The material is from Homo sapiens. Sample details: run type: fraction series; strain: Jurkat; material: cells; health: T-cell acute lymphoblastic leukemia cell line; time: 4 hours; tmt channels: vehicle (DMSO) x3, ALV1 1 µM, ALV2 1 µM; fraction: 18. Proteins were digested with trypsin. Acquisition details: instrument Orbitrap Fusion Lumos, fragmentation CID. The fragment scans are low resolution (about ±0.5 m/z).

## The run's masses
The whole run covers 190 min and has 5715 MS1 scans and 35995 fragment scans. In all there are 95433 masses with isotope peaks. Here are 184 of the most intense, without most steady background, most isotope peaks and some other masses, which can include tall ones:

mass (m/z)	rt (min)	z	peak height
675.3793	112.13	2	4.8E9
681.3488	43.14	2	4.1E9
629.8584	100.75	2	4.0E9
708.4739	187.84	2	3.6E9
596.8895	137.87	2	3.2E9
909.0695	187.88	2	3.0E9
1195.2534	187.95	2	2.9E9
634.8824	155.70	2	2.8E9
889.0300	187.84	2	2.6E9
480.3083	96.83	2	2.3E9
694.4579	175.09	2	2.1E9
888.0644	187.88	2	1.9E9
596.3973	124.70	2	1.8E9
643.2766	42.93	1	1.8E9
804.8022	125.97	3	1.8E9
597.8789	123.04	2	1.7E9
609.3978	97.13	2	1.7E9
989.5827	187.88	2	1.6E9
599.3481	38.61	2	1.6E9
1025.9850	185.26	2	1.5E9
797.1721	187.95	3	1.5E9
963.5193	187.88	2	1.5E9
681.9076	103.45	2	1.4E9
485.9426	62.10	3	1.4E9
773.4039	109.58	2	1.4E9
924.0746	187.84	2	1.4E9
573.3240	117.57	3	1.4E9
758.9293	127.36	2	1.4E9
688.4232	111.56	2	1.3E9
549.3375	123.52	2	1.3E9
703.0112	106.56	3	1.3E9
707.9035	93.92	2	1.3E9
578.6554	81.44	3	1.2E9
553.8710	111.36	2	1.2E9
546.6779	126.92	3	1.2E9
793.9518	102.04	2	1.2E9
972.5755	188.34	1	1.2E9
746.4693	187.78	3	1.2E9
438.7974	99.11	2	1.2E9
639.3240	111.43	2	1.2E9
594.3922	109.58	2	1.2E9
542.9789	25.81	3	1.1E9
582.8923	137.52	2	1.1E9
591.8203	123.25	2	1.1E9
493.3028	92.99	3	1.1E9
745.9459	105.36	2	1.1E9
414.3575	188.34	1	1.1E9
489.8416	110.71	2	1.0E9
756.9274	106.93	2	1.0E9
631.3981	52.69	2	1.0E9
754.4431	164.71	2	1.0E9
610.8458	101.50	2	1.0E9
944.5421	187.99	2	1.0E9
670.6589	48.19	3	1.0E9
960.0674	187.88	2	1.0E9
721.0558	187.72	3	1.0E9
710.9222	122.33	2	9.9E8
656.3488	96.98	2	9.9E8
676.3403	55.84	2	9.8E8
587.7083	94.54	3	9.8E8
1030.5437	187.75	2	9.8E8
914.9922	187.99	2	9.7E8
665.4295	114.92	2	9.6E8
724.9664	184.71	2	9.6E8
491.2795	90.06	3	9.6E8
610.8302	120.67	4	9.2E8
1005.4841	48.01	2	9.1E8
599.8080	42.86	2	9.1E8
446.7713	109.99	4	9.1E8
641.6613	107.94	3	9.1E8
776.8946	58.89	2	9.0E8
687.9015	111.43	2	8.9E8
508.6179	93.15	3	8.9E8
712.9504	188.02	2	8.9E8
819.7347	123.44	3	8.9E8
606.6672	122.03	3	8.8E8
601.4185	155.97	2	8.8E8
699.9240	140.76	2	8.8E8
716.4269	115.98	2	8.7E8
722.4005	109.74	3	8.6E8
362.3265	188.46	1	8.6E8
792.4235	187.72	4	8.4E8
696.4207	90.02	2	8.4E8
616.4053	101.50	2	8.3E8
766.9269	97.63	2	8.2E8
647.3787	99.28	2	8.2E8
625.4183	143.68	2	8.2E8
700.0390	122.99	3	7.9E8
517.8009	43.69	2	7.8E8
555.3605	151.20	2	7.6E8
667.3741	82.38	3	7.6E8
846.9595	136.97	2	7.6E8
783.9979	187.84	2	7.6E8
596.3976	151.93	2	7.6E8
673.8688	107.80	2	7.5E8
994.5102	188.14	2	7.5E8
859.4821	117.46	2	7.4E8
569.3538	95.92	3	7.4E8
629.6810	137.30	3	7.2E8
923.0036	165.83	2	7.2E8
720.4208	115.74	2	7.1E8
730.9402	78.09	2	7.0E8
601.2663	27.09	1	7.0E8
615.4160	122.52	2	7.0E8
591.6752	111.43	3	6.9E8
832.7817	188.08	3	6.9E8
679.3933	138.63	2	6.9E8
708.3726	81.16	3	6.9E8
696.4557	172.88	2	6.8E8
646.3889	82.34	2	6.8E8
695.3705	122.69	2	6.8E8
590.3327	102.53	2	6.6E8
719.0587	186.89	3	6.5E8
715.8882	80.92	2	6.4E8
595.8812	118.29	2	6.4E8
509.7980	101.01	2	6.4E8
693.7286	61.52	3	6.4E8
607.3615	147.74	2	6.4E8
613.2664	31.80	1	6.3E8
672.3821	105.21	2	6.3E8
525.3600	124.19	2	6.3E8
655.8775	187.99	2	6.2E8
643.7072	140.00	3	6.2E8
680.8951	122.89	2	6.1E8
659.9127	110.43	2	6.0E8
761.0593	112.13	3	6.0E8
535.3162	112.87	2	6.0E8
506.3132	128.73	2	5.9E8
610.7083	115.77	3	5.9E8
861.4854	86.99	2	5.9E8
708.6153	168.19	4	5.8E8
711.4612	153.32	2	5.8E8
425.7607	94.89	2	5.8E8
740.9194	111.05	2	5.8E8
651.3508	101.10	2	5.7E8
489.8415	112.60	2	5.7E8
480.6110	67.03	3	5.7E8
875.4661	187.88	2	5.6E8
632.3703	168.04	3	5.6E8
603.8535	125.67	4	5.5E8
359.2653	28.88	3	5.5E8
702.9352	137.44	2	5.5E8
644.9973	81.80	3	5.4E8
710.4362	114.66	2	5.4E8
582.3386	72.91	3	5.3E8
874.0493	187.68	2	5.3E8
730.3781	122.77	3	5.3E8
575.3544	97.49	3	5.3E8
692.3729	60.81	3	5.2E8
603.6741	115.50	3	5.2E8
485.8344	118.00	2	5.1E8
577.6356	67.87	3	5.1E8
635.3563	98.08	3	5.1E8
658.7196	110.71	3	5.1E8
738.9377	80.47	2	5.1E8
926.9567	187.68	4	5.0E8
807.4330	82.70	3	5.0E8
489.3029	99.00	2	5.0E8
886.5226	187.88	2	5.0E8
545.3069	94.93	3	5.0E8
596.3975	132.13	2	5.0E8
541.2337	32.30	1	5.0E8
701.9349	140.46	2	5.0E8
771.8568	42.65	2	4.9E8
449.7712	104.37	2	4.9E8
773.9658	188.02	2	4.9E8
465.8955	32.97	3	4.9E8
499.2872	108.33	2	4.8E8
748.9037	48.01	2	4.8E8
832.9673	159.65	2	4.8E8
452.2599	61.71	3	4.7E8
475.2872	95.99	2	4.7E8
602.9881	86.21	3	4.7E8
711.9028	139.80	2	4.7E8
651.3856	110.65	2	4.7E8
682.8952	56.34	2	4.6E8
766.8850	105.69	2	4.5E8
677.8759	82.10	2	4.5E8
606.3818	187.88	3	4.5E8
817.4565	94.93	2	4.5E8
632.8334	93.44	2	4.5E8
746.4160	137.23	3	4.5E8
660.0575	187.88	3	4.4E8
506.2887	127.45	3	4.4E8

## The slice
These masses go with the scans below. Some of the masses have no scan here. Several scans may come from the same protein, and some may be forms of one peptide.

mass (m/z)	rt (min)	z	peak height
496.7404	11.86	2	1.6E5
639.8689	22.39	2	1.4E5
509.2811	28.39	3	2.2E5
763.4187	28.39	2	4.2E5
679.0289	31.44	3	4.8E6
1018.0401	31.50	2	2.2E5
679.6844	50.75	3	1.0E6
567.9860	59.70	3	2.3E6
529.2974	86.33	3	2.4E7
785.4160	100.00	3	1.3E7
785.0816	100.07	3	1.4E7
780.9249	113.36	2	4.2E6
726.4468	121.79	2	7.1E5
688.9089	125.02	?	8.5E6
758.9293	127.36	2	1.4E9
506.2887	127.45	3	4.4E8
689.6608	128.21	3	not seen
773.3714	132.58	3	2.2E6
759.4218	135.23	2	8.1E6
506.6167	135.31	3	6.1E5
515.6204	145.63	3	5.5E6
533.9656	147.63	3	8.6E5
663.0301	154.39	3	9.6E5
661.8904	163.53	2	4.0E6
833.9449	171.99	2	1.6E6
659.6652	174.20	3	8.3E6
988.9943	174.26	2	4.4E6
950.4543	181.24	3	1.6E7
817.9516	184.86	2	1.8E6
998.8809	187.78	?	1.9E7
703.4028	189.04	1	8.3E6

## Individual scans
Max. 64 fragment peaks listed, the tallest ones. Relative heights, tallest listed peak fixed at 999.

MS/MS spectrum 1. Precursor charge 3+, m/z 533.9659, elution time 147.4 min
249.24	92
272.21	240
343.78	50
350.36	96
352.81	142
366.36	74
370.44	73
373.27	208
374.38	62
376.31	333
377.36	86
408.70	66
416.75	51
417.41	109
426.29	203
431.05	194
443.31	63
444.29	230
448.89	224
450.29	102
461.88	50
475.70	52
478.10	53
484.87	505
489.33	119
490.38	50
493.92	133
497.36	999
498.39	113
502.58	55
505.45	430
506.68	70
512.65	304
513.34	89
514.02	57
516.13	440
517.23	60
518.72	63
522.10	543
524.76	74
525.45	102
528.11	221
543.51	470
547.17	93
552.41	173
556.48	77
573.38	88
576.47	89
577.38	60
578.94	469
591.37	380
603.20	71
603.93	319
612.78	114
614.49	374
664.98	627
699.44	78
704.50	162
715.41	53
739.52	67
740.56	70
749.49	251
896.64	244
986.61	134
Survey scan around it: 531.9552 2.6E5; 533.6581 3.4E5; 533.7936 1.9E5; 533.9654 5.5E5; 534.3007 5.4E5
Call: (tmt)-VVYSAFLM(ox)ATPR, probability 99%
Ion assignments: 272.21: y2, 343.78: y6-H2O^2, 352.81: y6^2, 373.27: y3, 374.38: y3 iso1, 417.41: y7-H2O^2, 426.29: y7^2 or y4-H2O, 444.29: y4, 448.89: b6^2, 461.88: y8^2, 505.45: y9^2 or b7^2, 528.11: precursor-H2O^3, 573.38: b3-H2O or y5-H2O, 578.94: b8^2, 591.37: y5 or b3, 614.49: b9^2, 664.98: b10^2, 704.50: y6 or b11-H2O^2, 749.49: b5, 896.64: b6

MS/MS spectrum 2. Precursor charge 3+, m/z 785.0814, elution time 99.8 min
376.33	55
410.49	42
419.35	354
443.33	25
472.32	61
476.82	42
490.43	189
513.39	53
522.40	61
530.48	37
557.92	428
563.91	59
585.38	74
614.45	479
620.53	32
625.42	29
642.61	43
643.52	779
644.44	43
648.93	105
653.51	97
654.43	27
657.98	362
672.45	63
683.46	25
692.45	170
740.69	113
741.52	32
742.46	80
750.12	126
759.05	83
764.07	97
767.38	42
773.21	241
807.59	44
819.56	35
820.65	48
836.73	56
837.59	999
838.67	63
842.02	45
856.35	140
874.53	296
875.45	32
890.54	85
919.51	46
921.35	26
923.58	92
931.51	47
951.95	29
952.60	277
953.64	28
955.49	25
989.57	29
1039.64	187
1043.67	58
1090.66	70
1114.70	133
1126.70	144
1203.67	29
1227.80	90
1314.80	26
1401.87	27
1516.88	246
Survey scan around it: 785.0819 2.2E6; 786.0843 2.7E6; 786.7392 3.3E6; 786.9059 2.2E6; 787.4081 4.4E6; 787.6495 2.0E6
Call: (tmt)-NVSIPSSEALSSDPSYNK(tmt), probability 99%
Ion assignments: 376.33: y1, 419.35: y5^2, 443.33: b2, 476.82: y6^2, 490.43: y2, 513.39: b3-NH3, 530.48: b3, 557.92: b9^2, 563.91: y8^2, 614.45: b10^2, 620.53: y9^2, 625.42: b4-H2O, 643.52: b4, 644.44: b4 iso1, 648.93: b11-H2O^2, 653.51: y3, 654.43: y3 iso1, 657.98: b11^2, 692.45: b12-H2O^2, 740.69: b5 or y4, 750.12: b13-H2O^2, 759.05: b13^2, 764.07: y12^2, 819.56: y5-H2O, 820.65: y5-NH3, 837.59: y5, 838.67: y5 iso1, 842.02: b15-H2O^2, 856.35: y14^2, 923.58: b16-H2O^2, 952.60: y6, 953.64: y6 iso1, 989.57: b17^2, 1039.64: y7, 1043.67: b8, 1114.70: b9, 1126.70: y8, 1227.80: b10, 1314.80: b11, 1401.87: b12, 1516.88: b13

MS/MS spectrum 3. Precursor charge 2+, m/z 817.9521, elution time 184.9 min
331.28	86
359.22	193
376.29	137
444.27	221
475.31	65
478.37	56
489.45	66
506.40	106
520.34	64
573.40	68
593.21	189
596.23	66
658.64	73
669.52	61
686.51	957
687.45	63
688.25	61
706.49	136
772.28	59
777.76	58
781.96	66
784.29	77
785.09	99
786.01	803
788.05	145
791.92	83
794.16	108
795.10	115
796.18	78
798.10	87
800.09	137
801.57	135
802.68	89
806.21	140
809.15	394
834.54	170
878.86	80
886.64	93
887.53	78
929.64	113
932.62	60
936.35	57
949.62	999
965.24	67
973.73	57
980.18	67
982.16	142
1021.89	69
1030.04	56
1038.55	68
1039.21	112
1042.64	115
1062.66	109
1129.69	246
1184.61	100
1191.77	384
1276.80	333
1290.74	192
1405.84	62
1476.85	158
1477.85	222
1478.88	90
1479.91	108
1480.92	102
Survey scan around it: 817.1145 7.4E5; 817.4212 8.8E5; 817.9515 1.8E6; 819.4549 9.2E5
Call: (tmt)-EFSLQDIEVLGR, probability 99%
Ion assignments: 331.28: a1, 359.22: b1, 444.27: y4, 478.37: a2, 506.40: b2, 573.40: y5, 669.52: y6-NH3, 686.51: y6, 687.45: y6 iso1, 706.49: b4, 801.57: y7, 802.68: y7 iso1, 809.15: precursor-H2O^2, 834.54: b5, 929.64: y8, 932.62: b6-NH3, 949.62: b6, 1042.64: y9, 1062.66: b7, 1129.69: y10, 1191.77: b8, 1276.80: y11, 1290.74: b9

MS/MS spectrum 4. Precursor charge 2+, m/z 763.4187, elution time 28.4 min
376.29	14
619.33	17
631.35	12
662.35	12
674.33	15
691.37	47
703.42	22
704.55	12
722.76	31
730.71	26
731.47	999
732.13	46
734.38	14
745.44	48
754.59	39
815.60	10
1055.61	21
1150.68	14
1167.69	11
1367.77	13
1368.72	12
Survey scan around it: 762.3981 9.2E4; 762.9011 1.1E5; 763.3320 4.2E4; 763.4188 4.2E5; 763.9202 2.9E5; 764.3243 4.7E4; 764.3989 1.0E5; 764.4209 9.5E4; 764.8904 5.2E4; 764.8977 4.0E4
Call: (tmt)-ETNM(ox)TSLQK(tmt), probability 90%
Ion assignments: 376.29: y1, 703.42: b4-H2O, 754.59: precursor-H2O^2

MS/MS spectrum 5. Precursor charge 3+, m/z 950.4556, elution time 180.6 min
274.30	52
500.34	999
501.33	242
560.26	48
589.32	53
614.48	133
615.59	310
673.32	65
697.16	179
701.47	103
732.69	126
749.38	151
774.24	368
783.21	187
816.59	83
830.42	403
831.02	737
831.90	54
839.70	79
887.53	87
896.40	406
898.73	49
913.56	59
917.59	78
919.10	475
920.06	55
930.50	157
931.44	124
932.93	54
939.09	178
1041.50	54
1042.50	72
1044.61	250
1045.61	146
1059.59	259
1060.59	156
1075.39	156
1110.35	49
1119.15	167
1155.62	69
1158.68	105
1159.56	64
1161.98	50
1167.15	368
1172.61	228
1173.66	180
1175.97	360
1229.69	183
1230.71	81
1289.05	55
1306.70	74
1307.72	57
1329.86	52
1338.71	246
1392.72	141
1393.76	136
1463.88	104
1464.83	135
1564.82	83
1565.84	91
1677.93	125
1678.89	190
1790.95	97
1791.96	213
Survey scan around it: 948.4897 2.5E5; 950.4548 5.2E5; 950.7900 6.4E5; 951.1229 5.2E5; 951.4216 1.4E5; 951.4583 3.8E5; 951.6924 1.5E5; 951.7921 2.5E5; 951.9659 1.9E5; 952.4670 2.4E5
Call: (tmt)-DDEC(cam)PVVNAYATLIENDSNPEVR, probability 99%
Ion assignments: 274.30: y2, 500.34: y4, 501.33: y4 iso1, 589.32: b3, 614.48: y5, 615.59: b9^2, 701.47: y6, 732.69: b11^2, 749.38: b4, 774.24: b12-H2O^2, 783.21: b12^2, 816.59: y7, 830.42: b13-H2O^2, 839.70: b13^2, 896.40: b14^2, 913.56: y8-NH3, 917.59: a6, 930.50: y8, 1041.50: y9-H2O, 1044.61: b7, 1045.61: b7 iso1, 1059.59: y9, 1060.59: y9 iso1, 1075.39: b17^2, 1155.62: y10-NH3, 1158.68: b8, 1159.56: b8 iso1, 1172.61: y10, 1173.66: y10 iso1, 1175.97: b19^2, 1229.69: b9, 1230.71: b9 iso1, 1392.72: b10, 1393.76: b10 iso1, 1463.88: b11, 1564.82: b12, 1565.84: b12 iso1, 1677.93: b13, 1790.95: b14

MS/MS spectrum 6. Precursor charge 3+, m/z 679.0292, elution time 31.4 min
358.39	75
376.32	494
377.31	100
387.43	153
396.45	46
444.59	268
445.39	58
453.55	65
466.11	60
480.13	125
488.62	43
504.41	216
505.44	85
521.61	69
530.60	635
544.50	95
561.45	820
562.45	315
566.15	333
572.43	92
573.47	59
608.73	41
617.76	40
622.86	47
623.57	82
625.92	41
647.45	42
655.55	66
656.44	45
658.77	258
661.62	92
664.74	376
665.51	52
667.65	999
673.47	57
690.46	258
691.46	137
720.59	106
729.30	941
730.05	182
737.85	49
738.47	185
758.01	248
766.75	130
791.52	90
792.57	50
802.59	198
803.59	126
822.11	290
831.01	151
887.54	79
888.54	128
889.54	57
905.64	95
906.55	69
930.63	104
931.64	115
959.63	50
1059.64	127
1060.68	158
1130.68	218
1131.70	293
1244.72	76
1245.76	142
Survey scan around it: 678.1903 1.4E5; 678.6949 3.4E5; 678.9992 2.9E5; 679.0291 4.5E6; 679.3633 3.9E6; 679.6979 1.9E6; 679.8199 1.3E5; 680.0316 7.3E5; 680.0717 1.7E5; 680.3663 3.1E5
Call: (tmt)-TLQTEQEANTEGQK(tmt), probability 99%
Ion assignments: 358.39: y1-H2O, 376.32: y1, 377.31: y1 iso1, 396.45: y5^2, 453.55: y6^2, 504.41: y2, 505.44: y2 iso1, 530.60: b7^2, 561.45: y3, 562.45: y3 iso1, 566.15: b8^2, 572.43: b3, 622.86: b9^2, 655.55: b4-H2O, 664.74: b10-H2O^2, 690.46: y4, 691.46: y4 iso1, 737.85: b11^2, 766.75: b12^2, 791.52: y5, 792.57: y5 iso1, 802.59: b5, 803.59: b5 iso1, 887.54: y6-H2O, 888.54: y6-NH3, 889.54: y6-NH3 iso1, 905.64: y6, 906.55: y6 iso1, 930.63: b6, 959.63: y7-NH3, 1059.64: b7, 1130.68: b8, 1244.72: b9

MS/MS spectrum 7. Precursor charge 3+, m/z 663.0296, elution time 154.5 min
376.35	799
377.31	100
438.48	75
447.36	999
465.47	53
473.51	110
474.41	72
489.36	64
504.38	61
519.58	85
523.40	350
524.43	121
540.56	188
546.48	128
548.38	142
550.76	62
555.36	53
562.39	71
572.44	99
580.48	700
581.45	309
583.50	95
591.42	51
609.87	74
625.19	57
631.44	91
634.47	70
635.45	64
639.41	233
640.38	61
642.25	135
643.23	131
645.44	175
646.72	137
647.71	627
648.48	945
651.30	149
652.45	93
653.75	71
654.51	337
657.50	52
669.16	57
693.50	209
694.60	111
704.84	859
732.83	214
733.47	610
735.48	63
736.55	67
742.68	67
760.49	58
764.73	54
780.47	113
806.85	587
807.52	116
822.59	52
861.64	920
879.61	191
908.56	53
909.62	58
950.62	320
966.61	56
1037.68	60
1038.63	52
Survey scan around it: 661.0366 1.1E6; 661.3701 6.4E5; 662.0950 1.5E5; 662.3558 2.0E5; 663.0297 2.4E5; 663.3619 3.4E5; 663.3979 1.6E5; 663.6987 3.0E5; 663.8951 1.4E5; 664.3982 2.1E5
Call: (tmt)-TAAVYAC(cam)AQELGFK(tmt), probability 99%
Ion assignments: 376.35: y1, 377.31: y1 iso1, 519.58: b8^2, 523.40: y2, 524.43: y2 iso1, 562.39: y3-H2O, 572.44: b4, 580.48: y3, 581.45: y3 iso1, 583.50: b9^2, 591.42: y8^2, 647.71: b10^2, 693.50: y4, 694.60: y4 iso1, 704.84: b11^2, 732.83: b12^2, 735.48: b5, 806.85: b13^2, 822.59: y5, 950.62: y6, 966.61: b7, 1037.68: b8

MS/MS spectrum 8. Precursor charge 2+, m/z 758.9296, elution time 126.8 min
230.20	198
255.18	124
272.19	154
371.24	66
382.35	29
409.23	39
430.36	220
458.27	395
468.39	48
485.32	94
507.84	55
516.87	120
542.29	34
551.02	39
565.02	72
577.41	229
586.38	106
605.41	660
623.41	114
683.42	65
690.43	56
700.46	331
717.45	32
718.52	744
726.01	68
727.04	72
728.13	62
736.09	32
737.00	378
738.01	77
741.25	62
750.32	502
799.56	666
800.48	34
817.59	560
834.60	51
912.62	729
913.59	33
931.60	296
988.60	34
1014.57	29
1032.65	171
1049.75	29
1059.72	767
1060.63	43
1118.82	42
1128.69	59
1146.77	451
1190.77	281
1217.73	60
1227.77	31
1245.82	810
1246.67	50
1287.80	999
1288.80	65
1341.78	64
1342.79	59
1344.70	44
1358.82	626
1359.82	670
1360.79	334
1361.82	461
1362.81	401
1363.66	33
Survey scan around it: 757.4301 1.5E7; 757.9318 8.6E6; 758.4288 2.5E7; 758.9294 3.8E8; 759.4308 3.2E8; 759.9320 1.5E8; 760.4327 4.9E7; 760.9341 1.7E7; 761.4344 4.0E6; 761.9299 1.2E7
Call: (tmt)-PMFIVNTNVPR, probability 99%
Ion assignments: 255.18: y2-NH3, 272.19: y2, 371.24: y3, 430.36: a2, 458.27: b2, 468.39: y4-NH3, 485.32: y4, 577.41: a3, 586.38: y5, 605.41: b3, 683.42: y6-NH3, 690.43: a4, 700.46: y6, 718.52: b4, 750.32: precursor-H2O^2, 799.56: y7, 800.48: y7 iso1, 817.59: b5, 912.62: y8, 931.60: b6, 1014.57: b7-H2O, 1032.65: b7, 1059.72: y9, 1060.63: y9 iso1, 1128.69: b8-H2O, 1146.77: b8, 1190.77: y10, 1217.73: a9, 1227.77: b9-H2O, 1245.82: b9, 1246.67: b9 iso1, 1342.79: b10

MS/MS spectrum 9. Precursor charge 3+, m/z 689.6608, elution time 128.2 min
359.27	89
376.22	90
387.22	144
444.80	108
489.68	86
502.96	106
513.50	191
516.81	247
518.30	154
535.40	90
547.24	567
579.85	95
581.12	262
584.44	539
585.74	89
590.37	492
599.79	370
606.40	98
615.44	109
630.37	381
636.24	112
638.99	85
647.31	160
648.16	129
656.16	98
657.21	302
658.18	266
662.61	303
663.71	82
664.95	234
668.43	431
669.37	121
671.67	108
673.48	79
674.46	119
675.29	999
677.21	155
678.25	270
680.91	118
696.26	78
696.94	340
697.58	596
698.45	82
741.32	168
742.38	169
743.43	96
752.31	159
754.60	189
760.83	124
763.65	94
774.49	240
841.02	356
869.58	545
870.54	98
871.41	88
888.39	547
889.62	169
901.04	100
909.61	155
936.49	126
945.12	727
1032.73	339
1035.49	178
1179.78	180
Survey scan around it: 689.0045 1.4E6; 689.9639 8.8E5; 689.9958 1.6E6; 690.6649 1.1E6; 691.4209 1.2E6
Call: (tmt)-GLLALGDYM(ox)NVQC(cam)HAC(cam), probability 99%
Ion assignments: 387.22: y3, 444.80: y7^2, 513.50: b3, 516.81: b8^2, 518.30: y8^2, 547.24: y4, 584.44: b4, 590.37: b9^2, 599.79: y9^2, 657.21: y10^2, 675.29: y5, 696.94: b11^2, 697.58: b5, 698.45: b5 iso1, 742.38: y12^2, 754.60: b6, 774.49: y6, 841.02: b13^2, 869.58: b7, 870.54: b7 iso1, 888.39: y7, 909.61: b14^2, 945.12: b15^2, 1032.73: b8, 1035.49: y8, 1179.78: b9

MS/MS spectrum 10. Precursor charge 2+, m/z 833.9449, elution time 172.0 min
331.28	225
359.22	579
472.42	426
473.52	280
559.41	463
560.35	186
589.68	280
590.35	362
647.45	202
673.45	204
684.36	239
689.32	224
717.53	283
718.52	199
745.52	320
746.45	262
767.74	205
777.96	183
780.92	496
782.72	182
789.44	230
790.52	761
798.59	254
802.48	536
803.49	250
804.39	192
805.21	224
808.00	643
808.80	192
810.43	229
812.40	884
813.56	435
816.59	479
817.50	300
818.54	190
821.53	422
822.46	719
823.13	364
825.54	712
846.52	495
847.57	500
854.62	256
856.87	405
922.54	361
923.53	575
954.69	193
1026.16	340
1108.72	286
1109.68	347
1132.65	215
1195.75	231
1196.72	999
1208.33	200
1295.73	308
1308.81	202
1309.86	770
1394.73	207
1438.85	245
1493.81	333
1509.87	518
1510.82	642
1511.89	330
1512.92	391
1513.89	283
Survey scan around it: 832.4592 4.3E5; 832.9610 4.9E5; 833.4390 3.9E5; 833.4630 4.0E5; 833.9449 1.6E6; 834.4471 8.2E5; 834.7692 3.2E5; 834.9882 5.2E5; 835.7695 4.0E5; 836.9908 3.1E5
Call: (tmt)-ELSWTPMGYVVR, probability 90%
Ion assignments: 331.28: a1, 359.22: b1, 472.42: b2, 559.41: b3, 560.35: b3 iso1, 717.53: a4, 745.52: b4, 821.53: y7, 846.52: b5, 922.54: y8, 1108.72: y9, 1195.75: y10, 1308.81: y11

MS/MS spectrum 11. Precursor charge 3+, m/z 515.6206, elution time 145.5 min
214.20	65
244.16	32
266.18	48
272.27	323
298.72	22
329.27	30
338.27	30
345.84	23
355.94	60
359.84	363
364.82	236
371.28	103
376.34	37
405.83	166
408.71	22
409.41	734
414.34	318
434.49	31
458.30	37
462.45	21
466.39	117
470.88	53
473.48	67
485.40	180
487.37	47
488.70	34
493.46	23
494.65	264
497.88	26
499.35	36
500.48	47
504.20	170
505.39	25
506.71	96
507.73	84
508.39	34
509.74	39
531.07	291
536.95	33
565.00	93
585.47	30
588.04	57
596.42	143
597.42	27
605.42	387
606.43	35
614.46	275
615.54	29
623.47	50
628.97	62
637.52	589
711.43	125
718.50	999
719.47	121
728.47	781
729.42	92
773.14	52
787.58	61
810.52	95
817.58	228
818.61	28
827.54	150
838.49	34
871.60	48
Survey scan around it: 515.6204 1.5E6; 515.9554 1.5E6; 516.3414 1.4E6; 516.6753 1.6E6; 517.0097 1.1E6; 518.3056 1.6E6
Relative to scan 8, this peptide measures about 28.00 Da heavier. The peaks in common include scan 8's b2, b3, b4, b5, y2, y3 and y4. Moved by the same mass: scan 8's y5 to 614.46, y6 to 728.47, y7 to 827.54.
Call: (tmt)-PMFIVNT(fo)NVPR, probability 90%
Ion assignments: 272.27: y2, 359.84: b4^2, 364.82: y6^2, 371.28: y3, 409.41: b5^2, 414.34: y7^2, 458.30: b2, 466.39: b6^2, 470.88: y8^2, 485.40: y4, 531.07: b7^2, 588.04: b8^2, 596.42: y5-H2O, 605.42: b3, 606.43: b3 iso1, 614.46: y5, 615.54: y5 iso1, 637.52: b9^2, 711.43: y6-NH3, 718.50: b4, 719.47: b4 iso1, 728.47: y6, 729.42: y6 iso1, 810.52: y7-NH3, 817.58: b5, 818.61: b5 iso1, 827.54: y7

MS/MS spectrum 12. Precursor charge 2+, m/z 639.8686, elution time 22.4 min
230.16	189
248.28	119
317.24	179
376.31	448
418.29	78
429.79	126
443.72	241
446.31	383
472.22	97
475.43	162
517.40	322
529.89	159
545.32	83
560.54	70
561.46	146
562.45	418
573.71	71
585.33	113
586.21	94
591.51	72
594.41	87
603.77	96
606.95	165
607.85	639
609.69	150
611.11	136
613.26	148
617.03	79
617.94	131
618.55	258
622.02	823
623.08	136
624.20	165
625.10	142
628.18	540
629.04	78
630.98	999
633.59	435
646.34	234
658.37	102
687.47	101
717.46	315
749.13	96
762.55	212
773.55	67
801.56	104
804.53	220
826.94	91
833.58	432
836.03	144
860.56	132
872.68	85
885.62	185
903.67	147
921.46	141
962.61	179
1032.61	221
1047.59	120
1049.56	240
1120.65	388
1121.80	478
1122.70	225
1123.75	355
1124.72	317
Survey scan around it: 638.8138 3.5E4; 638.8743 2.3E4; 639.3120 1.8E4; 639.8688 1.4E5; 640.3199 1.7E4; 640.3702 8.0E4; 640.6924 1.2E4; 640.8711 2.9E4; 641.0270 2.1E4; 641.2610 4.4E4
Call: (tmt)-SEAEASVK(tmt), probability 99%
Ion assignments: 317.24: b1, 376.31: y1, 418.29: a2, 446.31: b2, 475.43: y2, 517.40: b3, 562.45: y3, 630.98: precursor-H2O^2, 633.59: y4, 646.34: b4, 717.46: b5, 762.55: y5, 804.53: b6, 833.58: y6, 885.62: b7-H2O, 903.67: b7, 962.61: y7

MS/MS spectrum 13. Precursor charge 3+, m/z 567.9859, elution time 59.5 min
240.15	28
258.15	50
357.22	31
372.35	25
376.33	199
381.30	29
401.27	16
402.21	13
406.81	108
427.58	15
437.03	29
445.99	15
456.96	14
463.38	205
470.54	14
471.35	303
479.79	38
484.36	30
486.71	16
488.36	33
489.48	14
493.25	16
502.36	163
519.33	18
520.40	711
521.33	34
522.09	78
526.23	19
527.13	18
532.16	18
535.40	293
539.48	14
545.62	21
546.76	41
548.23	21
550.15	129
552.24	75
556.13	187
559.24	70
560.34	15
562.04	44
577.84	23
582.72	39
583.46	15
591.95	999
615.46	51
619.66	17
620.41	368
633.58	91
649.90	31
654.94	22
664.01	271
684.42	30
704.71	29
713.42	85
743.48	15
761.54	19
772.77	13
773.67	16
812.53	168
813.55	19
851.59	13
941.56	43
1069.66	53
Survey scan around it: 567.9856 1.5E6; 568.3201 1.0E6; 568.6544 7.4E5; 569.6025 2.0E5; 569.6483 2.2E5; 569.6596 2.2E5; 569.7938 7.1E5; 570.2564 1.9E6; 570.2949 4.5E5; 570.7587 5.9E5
Call: (tmt)-EEPQVEQLGSK(tmt), probability 99%
Ion assignments: 372.35: y5-H2O^2, 376.33: y1, 381.30: y5^2, 406.81: b5^2, 463.38: y2, 471.35: b6^2, 488.36: b2, 489.48: b2 iso1, 502.36: y3-H2O, 520.40: y3, 521.33: y3 iso1, 535.40: b7^2, 591.95: b8^2, 615.46: y4-H2O, 620.41: b9^2, 633.58: y4, 654.94: b10-H2O^2, 664.01: b10^2, 713.42: b4, 761.54: y5, 812.53: b5, 813.55: b5 iso1, 941.56: b6, 1069.66: b7

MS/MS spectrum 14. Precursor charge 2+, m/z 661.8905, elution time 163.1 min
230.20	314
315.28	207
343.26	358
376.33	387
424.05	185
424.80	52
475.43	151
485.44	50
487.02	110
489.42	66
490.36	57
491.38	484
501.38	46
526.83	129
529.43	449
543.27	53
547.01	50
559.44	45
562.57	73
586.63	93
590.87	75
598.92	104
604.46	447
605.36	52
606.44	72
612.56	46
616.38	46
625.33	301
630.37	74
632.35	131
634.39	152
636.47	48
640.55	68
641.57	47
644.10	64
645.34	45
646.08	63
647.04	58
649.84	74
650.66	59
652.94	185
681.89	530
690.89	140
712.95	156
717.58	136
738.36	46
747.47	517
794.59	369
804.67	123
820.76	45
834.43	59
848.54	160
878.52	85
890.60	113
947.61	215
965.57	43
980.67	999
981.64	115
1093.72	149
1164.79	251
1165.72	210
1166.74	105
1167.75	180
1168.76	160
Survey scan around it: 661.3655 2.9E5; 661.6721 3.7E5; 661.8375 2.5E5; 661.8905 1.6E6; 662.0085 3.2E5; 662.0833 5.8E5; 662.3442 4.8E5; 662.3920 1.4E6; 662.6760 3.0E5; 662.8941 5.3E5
Call: (tmt)-IWMGMVK(tmt), probability 90%
Ion assignments: 315.28: a1, 343.26: b1, 376.33: y1, 475.43: y2, 501.38: a2, 529.43: b2, 606.44: y3, 632.35: a3, 652.94: precursor-H2O^2, 717.58: b4, 794.59: y5, 848.54: b5, 947.61: b6, 980.67: y6, 981.64: y6 iso1

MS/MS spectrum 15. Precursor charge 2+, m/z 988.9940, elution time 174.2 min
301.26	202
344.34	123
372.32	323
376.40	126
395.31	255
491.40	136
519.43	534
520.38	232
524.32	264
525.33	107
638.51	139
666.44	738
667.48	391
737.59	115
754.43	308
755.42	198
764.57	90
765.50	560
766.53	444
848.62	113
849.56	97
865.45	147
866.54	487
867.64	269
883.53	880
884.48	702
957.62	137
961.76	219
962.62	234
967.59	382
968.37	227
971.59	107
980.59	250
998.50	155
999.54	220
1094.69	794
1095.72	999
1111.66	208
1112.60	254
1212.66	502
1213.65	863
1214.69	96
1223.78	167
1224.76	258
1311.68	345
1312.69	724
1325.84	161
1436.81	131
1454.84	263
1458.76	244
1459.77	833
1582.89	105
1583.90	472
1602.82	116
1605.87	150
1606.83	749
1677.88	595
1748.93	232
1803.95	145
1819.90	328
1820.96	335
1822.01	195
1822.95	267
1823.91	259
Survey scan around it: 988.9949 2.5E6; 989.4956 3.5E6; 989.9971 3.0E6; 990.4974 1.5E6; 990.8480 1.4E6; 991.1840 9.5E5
Call: (tmt)-AAFFVTLDETEEGYR, probability 99%
Ion assignments: 301.26: b1, 344.34: a2, 372.32: b2, 395.31: y3, 491.40: a3, 519.43: b3, 520.38: b3 iso1, 524.32: y4, 525.33: y4 iso1, 638.51: a4, 666.44: b4, 667.48: b4 iso1, 737.59: a5, 754.43: y6, 765.50: b5, 848.62: b6-H2O, 865.45: y7-H2O, 866.54: b6, 867.64: b6 iso1, 883.53: y7, 998.50: y8, 1094.69: b8, 1111.66: y9, 1212.66: y10, 1223.78: b9, 1311.68: y11, 1458.76: y12, 1582.89: b12, 1605.87: y13

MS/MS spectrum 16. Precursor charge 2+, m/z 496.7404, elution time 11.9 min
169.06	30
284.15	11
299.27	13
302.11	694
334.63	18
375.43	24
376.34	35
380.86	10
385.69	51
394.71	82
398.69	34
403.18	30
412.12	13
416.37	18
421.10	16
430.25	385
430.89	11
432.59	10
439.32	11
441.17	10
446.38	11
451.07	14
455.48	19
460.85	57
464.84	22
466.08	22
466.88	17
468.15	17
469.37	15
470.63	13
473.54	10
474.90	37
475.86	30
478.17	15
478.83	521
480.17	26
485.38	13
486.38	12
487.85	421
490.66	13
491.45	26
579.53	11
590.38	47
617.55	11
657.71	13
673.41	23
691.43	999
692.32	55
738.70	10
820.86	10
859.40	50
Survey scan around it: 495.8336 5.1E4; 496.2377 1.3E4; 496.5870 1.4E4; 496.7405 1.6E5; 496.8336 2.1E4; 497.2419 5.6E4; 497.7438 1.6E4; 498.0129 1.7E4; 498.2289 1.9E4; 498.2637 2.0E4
Call: unassigned

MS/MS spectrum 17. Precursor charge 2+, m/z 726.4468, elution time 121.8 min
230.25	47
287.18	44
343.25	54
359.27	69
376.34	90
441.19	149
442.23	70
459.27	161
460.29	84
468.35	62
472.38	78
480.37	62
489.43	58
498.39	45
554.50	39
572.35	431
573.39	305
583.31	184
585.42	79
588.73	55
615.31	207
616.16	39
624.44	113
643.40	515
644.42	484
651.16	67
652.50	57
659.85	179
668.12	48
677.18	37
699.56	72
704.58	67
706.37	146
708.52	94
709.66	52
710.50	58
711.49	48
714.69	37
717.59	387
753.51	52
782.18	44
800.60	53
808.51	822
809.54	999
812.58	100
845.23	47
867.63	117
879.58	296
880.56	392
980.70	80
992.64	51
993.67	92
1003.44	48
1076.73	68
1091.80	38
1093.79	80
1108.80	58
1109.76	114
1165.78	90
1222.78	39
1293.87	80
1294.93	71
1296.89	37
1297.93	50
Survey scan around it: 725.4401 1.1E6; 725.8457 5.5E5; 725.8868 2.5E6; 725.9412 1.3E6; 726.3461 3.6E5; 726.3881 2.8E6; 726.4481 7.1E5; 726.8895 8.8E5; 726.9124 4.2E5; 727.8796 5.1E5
Call: (tmt)-ELINTYLK(tmt), probability 90%
Ion assignments: 376.34: y1, 489.43: y2, 585.42: b3, 652.50: y3, 699.56: b4, 717.59: precursor-H2O^2, 753.51: y4, 800.60: b5, 867.63: y5, 980.70: y6, 1093.79: y7

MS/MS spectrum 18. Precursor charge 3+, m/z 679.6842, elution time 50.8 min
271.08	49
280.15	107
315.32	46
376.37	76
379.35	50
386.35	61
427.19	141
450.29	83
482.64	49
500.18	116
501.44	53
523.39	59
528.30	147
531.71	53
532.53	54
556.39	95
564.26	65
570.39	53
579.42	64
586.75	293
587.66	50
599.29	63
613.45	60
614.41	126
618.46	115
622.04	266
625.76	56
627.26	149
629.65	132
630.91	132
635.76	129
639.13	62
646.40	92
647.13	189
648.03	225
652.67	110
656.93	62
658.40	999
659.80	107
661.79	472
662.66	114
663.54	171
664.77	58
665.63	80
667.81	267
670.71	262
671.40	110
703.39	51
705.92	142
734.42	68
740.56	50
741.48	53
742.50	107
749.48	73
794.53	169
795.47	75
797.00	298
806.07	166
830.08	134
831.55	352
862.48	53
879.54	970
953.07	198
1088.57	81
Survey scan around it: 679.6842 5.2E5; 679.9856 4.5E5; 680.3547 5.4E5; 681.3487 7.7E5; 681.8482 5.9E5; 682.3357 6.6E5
Call: (tmt)-LGTIQSGSTTQFHAGM(ox)R, probability 90%
Ion assignments: 315.32: a1, 379.35: y3, 450.29: y4, 501.44: b3, 579.42: b10-H2O^2, 614.41: b4, 652.67: b11^2, 734.42: y6, 742.50: b5, 794.53: b13^2, 830.08: b14^2, 862.48: y7

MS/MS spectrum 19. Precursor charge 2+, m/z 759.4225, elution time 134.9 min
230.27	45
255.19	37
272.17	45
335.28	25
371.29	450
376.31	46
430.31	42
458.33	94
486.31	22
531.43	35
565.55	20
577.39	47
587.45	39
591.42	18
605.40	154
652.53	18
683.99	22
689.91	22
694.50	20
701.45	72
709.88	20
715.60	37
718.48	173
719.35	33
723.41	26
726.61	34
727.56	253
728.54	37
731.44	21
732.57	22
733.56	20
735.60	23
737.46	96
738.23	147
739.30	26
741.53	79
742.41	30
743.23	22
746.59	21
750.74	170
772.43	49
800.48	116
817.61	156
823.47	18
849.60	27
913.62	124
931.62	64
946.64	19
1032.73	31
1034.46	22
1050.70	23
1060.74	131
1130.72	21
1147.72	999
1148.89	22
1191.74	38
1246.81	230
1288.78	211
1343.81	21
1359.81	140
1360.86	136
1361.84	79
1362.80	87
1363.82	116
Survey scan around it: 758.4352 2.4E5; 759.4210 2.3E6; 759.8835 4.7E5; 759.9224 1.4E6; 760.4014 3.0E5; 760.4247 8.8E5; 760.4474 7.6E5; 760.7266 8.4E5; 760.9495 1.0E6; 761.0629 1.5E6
Relative to scan 8, the neutral mass is about 0.99 Da heavier. The peaks in common include scan 8's b2, b3, b4, b5, b6, b7, y2 and y3.
Call: (tmt)-PMFIVNTN(deam)VPR, probability 99%
Ion assignments: 255.19: y2-NH3, 272.17: y2, 371.29: y3, 430.31: a2, 458.33: b2, 486.31: y4, 577.39: a3, 605.40: b3, 701.45: y6, 718.48: b4, 719.35: b4 iso1, 750.74: precursor-H2O^2, 800.48: y7, 817.61: b5, 913.62: y8, 931.62: b6, 1032.73: b7, 1060.74: y9, 1130.72: b8-NH3, 1147.72: b8, 1148.89: b8 iso1, 1191.74: y10, 1246.81: b9, 1343.81: b10

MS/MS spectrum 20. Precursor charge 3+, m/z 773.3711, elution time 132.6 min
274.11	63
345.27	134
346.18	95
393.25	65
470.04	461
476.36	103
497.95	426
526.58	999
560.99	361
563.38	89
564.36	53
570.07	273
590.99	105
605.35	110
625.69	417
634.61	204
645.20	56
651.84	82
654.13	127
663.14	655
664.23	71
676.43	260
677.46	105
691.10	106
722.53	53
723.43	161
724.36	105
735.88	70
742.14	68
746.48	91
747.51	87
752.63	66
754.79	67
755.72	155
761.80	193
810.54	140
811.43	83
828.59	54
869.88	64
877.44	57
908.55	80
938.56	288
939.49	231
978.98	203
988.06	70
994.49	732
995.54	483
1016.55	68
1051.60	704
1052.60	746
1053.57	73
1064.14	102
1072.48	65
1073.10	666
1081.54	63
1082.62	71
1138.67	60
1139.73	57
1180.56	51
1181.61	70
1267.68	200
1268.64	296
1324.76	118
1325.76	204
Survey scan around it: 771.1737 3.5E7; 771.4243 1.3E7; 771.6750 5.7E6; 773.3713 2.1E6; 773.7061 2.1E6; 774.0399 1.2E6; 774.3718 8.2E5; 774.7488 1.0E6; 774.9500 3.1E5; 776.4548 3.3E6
Call: (tmt)-YPDAVYLSEGPSSC(cam)SMGIR, probability 99%
Ion assignments: 345.27: y3, 393.25: b1, 470.04: b6^2, 476.36: y4, 497.95: y9^2, 526.58: y10^2, 563.38: y5, 570.07: b8^2, 590.99: y11^2, 605.35: b3, 634.61: b9^2 or y12^2, 654.13: b10-H2O^2, 663.14: b10^2, 676.43: b4, 677.46: b4 iso1, 691.10: y13^2, 723.43: y6, 810.54: y7, 811.43: y7 iso1, 938.56: b6, 994.49: y9, 995.54: y9 iso1, 1051.60: b7 or y10, 1072.48: b18^2, 1138.67: b8, 1180.56: y11, 1267.68: b9 or y12, 1324.76: b10

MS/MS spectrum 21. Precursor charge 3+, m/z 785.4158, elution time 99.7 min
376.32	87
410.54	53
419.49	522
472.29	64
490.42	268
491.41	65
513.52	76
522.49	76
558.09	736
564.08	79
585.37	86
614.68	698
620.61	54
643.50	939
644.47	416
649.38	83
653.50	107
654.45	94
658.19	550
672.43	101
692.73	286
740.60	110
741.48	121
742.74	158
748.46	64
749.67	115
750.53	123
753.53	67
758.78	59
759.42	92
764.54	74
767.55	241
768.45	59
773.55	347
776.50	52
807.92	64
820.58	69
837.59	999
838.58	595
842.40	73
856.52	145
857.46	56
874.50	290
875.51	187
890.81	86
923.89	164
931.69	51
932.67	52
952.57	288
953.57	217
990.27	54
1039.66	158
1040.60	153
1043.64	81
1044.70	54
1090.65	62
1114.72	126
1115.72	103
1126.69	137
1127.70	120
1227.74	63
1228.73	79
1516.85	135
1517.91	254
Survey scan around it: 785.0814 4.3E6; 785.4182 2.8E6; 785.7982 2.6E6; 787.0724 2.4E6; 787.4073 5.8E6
Call: (tmt)-NVSIPSSEALSSDPSYNK(tmt) picked at isotope +1, probability 85% or (tmt)-NVSIPSSEALSSDPSYN(deam)K(tmt), probability 10%
Ion assignments (first sequence): 376.32: y1, 419.49: y5^2, 490.42: y2, 491.41: y2 iso1, 558.09: b9^2, 564.08: y8^2, 614.68: b10^2, 620.61: y9^2, 643.50: b4, 644.47: b4 iso1, 653.50: y3, 658.19: b11^2, 692.73: b12-H2O^2, 740.60: b5 or y4, 820.58: y5-NH3, 837.59: y5, 838.58: y5 iso1, 932.67: b16^2, 952.57: y6, 953.57: y6 iso1, 1039.66: y7, 1043.64: b8, 1044.70: b8 iso1, 1114.72: b9, 1115.72: b9 iso1, 1126.69: y8, 1127.70: y8 iso1, 1227.74: b10, 1516.85: b13

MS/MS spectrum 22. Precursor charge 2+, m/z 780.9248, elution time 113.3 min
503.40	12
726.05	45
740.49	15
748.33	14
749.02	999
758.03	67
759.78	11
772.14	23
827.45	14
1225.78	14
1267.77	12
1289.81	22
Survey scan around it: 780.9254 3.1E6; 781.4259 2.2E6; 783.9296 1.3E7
Call: (tmt)-PM(ox)FIVNT(fo)NVPR, probability 35%
Ion assignments: 772.14: precursor-H2O^2, 1289.81: b9

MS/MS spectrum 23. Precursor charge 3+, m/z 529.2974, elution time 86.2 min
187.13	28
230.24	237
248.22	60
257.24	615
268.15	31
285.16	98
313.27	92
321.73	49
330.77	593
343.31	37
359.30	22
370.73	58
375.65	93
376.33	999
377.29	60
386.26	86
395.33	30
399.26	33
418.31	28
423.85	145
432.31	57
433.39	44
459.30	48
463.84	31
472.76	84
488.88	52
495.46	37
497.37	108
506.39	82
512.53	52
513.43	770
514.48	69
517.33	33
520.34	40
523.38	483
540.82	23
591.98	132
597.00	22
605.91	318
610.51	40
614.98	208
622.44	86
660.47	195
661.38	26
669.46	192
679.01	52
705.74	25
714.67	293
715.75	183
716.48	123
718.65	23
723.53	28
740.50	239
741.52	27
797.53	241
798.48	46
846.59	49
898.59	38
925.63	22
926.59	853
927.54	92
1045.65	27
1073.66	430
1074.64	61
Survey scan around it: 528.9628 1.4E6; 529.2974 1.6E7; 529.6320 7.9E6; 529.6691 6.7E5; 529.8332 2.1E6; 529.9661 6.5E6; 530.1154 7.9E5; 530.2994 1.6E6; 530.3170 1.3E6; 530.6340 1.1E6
Call: (tmt)-LYYAGEFHK(tmt), probability 99%
Ion assignments: 257.24: y2^2, 330.77: y3^2, 343.31: b1, 359.30: y1-NH3, 376.33: y1, 377.29: y1 iso1, 386.26: y4-H2O^2, 395.33: y4^2, 399.26: b5^2, 423.85: y5^2, 459.30: y6^2, 463.84: b6^2, 495.46: y2-H2O, 506.39: b2, 513.43: y2, 514.48: y2 iso1, 523.38: precursor-H2O^3, 540.82: y7^2, 605.91: b8^2, 622.44: y8^2, 660.47: y3, 661.38: y3 iso1, 669.46: b3, 740.50: b4, 741.52: b4 iso1, 797.53: b5, 798.48: b5 iso1, 846.59: y5, 926.59: b6, 927.54: b6 iso1, 1073.66: b7, 1074.64: b7 iso1

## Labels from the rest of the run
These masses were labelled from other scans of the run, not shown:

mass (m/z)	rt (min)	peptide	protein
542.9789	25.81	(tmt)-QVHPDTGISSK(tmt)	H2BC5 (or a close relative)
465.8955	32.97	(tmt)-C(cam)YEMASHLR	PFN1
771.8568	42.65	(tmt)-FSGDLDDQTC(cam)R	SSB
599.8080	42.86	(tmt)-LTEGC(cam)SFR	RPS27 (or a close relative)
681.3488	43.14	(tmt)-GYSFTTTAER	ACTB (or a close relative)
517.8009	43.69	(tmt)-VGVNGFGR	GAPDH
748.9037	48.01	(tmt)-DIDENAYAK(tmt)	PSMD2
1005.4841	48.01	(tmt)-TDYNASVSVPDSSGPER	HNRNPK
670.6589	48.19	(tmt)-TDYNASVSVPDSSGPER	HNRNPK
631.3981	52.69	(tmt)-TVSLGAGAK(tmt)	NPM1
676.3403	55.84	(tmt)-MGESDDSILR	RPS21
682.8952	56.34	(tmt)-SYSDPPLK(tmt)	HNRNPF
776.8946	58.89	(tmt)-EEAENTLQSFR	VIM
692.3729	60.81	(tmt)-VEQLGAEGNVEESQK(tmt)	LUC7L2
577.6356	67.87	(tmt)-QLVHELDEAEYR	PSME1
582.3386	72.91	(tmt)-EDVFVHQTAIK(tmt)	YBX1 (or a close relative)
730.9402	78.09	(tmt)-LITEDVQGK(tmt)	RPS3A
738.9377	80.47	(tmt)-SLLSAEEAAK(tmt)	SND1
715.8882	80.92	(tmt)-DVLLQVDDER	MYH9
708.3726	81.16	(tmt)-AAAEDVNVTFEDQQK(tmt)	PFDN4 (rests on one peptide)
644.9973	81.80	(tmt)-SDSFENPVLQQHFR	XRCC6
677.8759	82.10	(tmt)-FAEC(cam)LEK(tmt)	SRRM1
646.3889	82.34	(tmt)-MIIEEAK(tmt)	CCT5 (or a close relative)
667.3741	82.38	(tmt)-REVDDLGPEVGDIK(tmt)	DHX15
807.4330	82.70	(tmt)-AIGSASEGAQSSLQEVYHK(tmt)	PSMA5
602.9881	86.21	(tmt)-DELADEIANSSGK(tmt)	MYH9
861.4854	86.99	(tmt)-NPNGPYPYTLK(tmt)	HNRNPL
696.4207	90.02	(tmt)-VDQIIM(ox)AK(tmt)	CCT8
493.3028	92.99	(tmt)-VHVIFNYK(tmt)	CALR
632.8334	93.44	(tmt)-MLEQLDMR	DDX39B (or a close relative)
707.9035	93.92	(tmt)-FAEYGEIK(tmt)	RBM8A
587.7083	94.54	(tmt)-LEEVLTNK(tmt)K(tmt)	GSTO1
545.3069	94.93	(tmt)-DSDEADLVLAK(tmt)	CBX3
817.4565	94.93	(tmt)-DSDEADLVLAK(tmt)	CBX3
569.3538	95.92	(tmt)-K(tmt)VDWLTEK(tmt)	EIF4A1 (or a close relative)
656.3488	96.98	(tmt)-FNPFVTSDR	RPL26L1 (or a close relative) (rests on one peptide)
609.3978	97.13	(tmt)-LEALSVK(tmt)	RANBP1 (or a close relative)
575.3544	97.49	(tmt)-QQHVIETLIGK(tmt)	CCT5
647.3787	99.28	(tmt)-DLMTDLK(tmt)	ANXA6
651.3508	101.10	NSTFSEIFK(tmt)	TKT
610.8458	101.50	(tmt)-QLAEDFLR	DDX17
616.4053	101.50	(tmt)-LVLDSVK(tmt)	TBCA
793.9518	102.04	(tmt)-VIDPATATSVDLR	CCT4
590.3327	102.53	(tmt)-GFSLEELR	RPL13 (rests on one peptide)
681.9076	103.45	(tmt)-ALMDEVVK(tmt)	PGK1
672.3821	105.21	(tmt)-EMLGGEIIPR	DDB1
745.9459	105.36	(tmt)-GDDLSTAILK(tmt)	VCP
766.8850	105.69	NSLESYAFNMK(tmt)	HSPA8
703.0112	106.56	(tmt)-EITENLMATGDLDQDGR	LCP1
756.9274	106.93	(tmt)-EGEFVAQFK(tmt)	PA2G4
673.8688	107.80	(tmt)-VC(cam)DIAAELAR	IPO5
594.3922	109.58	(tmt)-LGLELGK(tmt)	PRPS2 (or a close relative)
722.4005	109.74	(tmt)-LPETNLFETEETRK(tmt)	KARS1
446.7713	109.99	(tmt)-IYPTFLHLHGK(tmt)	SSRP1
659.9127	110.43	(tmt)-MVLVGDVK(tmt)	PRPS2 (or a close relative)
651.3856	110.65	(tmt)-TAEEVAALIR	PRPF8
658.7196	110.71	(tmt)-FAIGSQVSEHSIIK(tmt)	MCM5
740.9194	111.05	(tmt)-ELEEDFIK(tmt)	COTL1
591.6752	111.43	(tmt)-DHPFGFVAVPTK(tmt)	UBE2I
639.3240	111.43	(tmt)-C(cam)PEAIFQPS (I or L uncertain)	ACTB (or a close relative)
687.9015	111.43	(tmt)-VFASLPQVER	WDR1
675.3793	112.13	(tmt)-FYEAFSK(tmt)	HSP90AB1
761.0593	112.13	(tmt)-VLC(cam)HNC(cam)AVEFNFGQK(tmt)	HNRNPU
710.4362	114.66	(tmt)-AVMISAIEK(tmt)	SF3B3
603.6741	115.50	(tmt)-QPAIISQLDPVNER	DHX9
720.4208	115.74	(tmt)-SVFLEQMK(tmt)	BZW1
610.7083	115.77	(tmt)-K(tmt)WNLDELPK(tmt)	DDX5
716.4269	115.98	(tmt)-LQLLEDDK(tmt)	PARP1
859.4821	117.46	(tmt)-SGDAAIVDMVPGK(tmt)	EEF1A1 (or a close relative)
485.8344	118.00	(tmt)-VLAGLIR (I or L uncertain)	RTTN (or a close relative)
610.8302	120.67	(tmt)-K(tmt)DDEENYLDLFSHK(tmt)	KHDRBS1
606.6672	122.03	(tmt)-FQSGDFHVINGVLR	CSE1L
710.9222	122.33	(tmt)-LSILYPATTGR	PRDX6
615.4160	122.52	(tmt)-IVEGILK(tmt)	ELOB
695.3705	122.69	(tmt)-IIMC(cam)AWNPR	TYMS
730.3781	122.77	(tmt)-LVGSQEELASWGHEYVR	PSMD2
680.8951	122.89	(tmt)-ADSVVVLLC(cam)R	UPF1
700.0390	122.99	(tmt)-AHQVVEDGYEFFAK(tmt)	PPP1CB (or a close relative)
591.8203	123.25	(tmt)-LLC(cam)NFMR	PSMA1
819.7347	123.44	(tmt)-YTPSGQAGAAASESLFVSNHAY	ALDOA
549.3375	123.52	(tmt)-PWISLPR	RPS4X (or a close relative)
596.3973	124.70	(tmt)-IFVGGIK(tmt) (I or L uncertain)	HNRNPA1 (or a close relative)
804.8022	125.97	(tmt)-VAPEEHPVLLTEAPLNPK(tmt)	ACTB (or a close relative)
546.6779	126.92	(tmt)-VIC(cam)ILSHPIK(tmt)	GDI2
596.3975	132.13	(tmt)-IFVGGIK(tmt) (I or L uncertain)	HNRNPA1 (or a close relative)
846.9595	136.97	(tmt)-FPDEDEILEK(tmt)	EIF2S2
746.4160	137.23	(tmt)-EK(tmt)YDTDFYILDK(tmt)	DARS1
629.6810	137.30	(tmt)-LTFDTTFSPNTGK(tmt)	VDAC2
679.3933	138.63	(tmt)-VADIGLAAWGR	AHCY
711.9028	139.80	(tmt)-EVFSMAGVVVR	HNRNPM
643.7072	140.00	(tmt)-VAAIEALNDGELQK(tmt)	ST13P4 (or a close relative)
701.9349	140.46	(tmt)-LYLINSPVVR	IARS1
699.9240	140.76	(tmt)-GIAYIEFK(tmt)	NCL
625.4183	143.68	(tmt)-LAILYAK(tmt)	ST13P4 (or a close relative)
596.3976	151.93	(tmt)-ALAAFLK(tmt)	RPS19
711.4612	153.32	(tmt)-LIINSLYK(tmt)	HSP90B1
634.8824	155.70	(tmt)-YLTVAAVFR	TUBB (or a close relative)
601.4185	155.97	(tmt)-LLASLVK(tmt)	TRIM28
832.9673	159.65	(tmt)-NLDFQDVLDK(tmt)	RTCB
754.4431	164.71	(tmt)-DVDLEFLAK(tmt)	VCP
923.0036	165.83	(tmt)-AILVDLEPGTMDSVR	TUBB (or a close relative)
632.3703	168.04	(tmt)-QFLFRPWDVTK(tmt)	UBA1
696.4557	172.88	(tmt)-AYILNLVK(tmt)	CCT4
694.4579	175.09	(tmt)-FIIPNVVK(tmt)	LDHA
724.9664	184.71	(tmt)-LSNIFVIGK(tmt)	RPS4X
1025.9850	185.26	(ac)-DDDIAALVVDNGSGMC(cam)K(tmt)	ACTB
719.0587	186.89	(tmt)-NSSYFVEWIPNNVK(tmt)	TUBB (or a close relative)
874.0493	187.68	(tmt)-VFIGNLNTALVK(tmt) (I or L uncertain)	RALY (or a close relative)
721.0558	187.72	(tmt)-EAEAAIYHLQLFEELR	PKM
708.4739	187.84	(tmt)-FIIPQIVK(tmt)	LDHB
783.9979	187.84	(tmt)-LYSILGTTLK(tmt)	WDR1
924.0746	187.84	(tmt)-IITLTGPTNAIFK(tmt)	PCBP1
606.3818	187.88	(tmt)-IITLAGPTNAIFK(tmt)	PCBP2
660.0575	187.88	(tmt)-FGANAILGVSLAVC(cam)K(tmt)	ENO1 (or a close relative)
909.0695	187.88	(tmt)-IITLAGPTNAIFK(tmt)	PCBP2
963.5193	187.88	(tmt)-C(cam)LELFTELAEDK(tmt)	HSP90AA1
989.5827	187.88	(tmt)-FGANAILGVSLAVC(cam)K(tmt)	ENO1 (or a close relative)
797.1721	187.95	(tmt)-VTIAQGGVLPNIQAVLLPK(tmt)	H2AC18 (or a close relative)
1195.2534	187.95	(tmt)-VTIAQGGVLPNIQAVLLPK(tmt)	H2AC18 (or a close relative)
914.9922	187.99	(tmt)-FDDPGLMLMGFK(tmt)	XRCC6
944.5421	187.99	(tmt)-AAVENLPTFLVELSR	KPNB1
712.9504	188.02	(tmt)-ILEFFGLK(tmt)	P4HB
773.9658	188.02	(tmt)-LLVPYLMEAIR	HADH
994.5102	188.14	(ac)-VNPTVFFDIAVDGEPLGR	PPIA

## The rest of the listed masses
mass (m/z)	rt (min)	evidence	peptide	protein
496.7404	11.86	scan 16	unknown	-
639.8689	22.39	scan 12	(tmt)-SEAEASVK(tmt)	AKAP9
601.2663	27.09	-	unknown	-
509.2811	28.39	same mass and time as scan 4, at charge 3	(tmt)-ETNM(ox)TSLQK(tmt)	AKAP9
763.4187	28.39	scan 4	(tmt)-ETNM(ox)TSLQK(tmt)	AKAP9
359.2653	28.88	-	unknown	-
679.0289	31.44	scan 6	(tmt)-TLQTEQEANTEGQK(tmt)	AKAP9
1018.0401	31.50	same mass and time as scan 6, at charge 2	(tmt)-TLQTEQEANTEGQK(tmt)	AKAP9
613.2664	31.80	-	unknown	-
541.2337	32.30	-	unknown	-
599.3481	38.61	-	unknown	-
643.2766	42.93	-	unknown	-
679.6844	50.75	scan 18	(tmt)-LGTIQSGSTTQFHAGM(ox)R	AKAP9
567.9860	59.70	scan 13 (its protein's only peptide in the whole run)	(tmt)-EEPQVEQLGSK(tmt)	C6orf47 (rests on one peptide)
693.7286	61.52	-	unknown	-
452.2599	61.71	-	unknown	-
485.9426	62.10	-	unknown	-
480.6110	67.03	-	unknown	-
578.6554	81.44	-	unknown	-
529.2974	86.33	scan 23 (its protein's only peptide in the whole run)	(tmt)-LYYAGEFHK(tmt)	PIKFYVE (rests on one peptide)
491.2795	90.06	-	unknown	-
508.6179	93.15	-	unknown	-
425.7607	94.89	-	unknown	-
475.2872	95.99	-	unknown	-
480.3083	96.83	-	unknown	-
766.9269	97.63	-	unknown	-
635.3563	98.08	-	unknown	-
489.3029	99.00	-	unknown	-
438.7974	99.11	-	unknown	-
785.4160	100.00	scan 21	(tmt)-NVSIPSSEALSSDPSYNK(tmt) picked at isotope +1	SECISBP2
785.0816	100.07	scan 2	(tmt)-NVSIPSSEALSSDPSYNK(tmt)	SECISBP2
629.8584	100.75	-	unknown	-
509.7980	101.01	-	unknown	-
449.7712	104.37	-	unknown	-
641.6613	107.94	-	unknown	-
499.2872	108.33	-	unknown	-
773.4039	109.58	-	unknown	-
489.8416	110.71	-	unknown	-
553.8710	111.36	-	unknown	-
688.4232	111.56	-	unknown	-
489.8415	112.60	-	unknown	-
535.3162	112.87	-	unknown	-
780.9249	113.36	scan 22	(tmt)-PM(ox)FIVNT(fo)NVPR (only a guess)	MIF, if the peptide is right
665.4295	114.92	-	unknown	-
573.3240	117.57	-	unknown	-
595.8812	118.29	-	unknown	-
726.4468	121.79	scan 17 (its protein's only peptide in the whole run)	(tmt)-ELINTYLK(tmt)	NMT2 (rests on one peptide)
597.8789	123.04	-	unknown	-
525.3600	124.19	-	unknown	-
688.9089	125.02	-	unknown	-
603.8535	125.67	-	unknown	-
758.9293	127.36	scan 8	(tmt)-PMFIVNTNVPR	MIF
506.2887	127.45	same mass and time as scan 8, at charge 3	(tmt)-PMFIVNTNVPR	MIF
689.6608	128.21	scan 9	(tmt)-GLLALGDYM(ox)NVQC(cam)HAC(cam)	EIF4A3
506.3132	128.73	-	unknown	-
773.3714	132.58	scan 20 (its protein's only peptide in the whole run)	(tmt)-YPDAVYLSEGPSSC(cam)SMGIR	CENPP (rests on one peptide)
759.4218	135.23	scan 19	(tmt)-PMFIVNTN(deam)VPR	MIF
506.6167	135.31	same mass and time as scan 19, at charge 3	(tmt)-PMFIVNTN(deam)VPR	MIF
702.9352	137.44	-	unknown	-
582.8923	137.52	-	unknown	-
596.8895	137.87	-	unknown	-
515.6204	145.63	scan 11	(tmt)-PMFIVNT(fo)NVPR	MIF
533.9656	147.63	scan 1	(tmt)-VVYSAFLM(ox)ATPR	EFTUD2
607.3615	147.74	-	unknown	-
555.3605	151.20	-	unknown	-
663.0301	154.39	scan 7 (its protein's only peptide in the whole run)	(tmt)-TAAVYAC(cam)AQELGFK(tmt)	ATAD5 (rests on one peptide)
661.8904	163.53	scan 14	(tmt)-IWMGMVK(tmt)	CPT1A
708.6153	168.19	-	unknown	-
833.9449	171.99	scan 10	(tmt)-ELSWTPMGYVVR	SECISBP2
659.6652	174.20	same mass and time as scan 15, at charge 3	(tmt)-AAFFVTLDETEEGYR	CPT1A
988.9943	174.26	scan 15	(tmt)-AAFFVTLDETEEGYR	CPT1A
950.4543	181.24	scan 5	(tmt)-DDEC(cam)PVVNAYATLIENDSNPEVR	NCAPG
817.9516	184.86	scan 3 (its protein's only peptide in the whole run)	(tmt)-EFSLQDIEVLGR	GARRE1 (rests on one peptide)
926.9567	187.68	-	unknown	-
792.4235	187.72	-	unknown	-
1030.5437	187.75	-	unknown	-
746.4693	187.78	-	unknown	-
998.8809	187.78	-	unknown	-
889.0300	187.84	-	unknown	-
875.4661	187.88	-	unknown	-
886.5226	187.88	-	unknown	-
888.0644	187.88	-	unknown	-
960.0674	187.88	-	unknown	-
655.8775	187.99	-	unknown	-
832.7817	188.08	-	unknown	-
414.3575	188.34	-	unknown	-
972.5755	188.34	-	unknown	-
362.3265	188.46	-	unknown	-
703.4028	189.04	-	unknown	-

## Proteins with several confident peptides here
- Scans 2, 10 and 21: 2 peptides of Selenocysteine insertion sequence-binding protein 2 (SECISBP2, Q96T21). These scans cover residues 294-305 and 336-353 of its 854 residues.
- Scans 4, 6, 12 and 18: 4 peptides of A-kinase anchor protein 9 (AKAP9, Q99996). These scans cover residues 1773-1780, 2723-2731, 3390-3403 and 3890-3906 of its 3907 residues.
- Scans 14 and 15: 2 peptides of Carnitine O-palmitoyltransferase 1, liver isoform (CPT1A, P50416). These scans cover residues 149-155 and 414-428 of its 773 residues.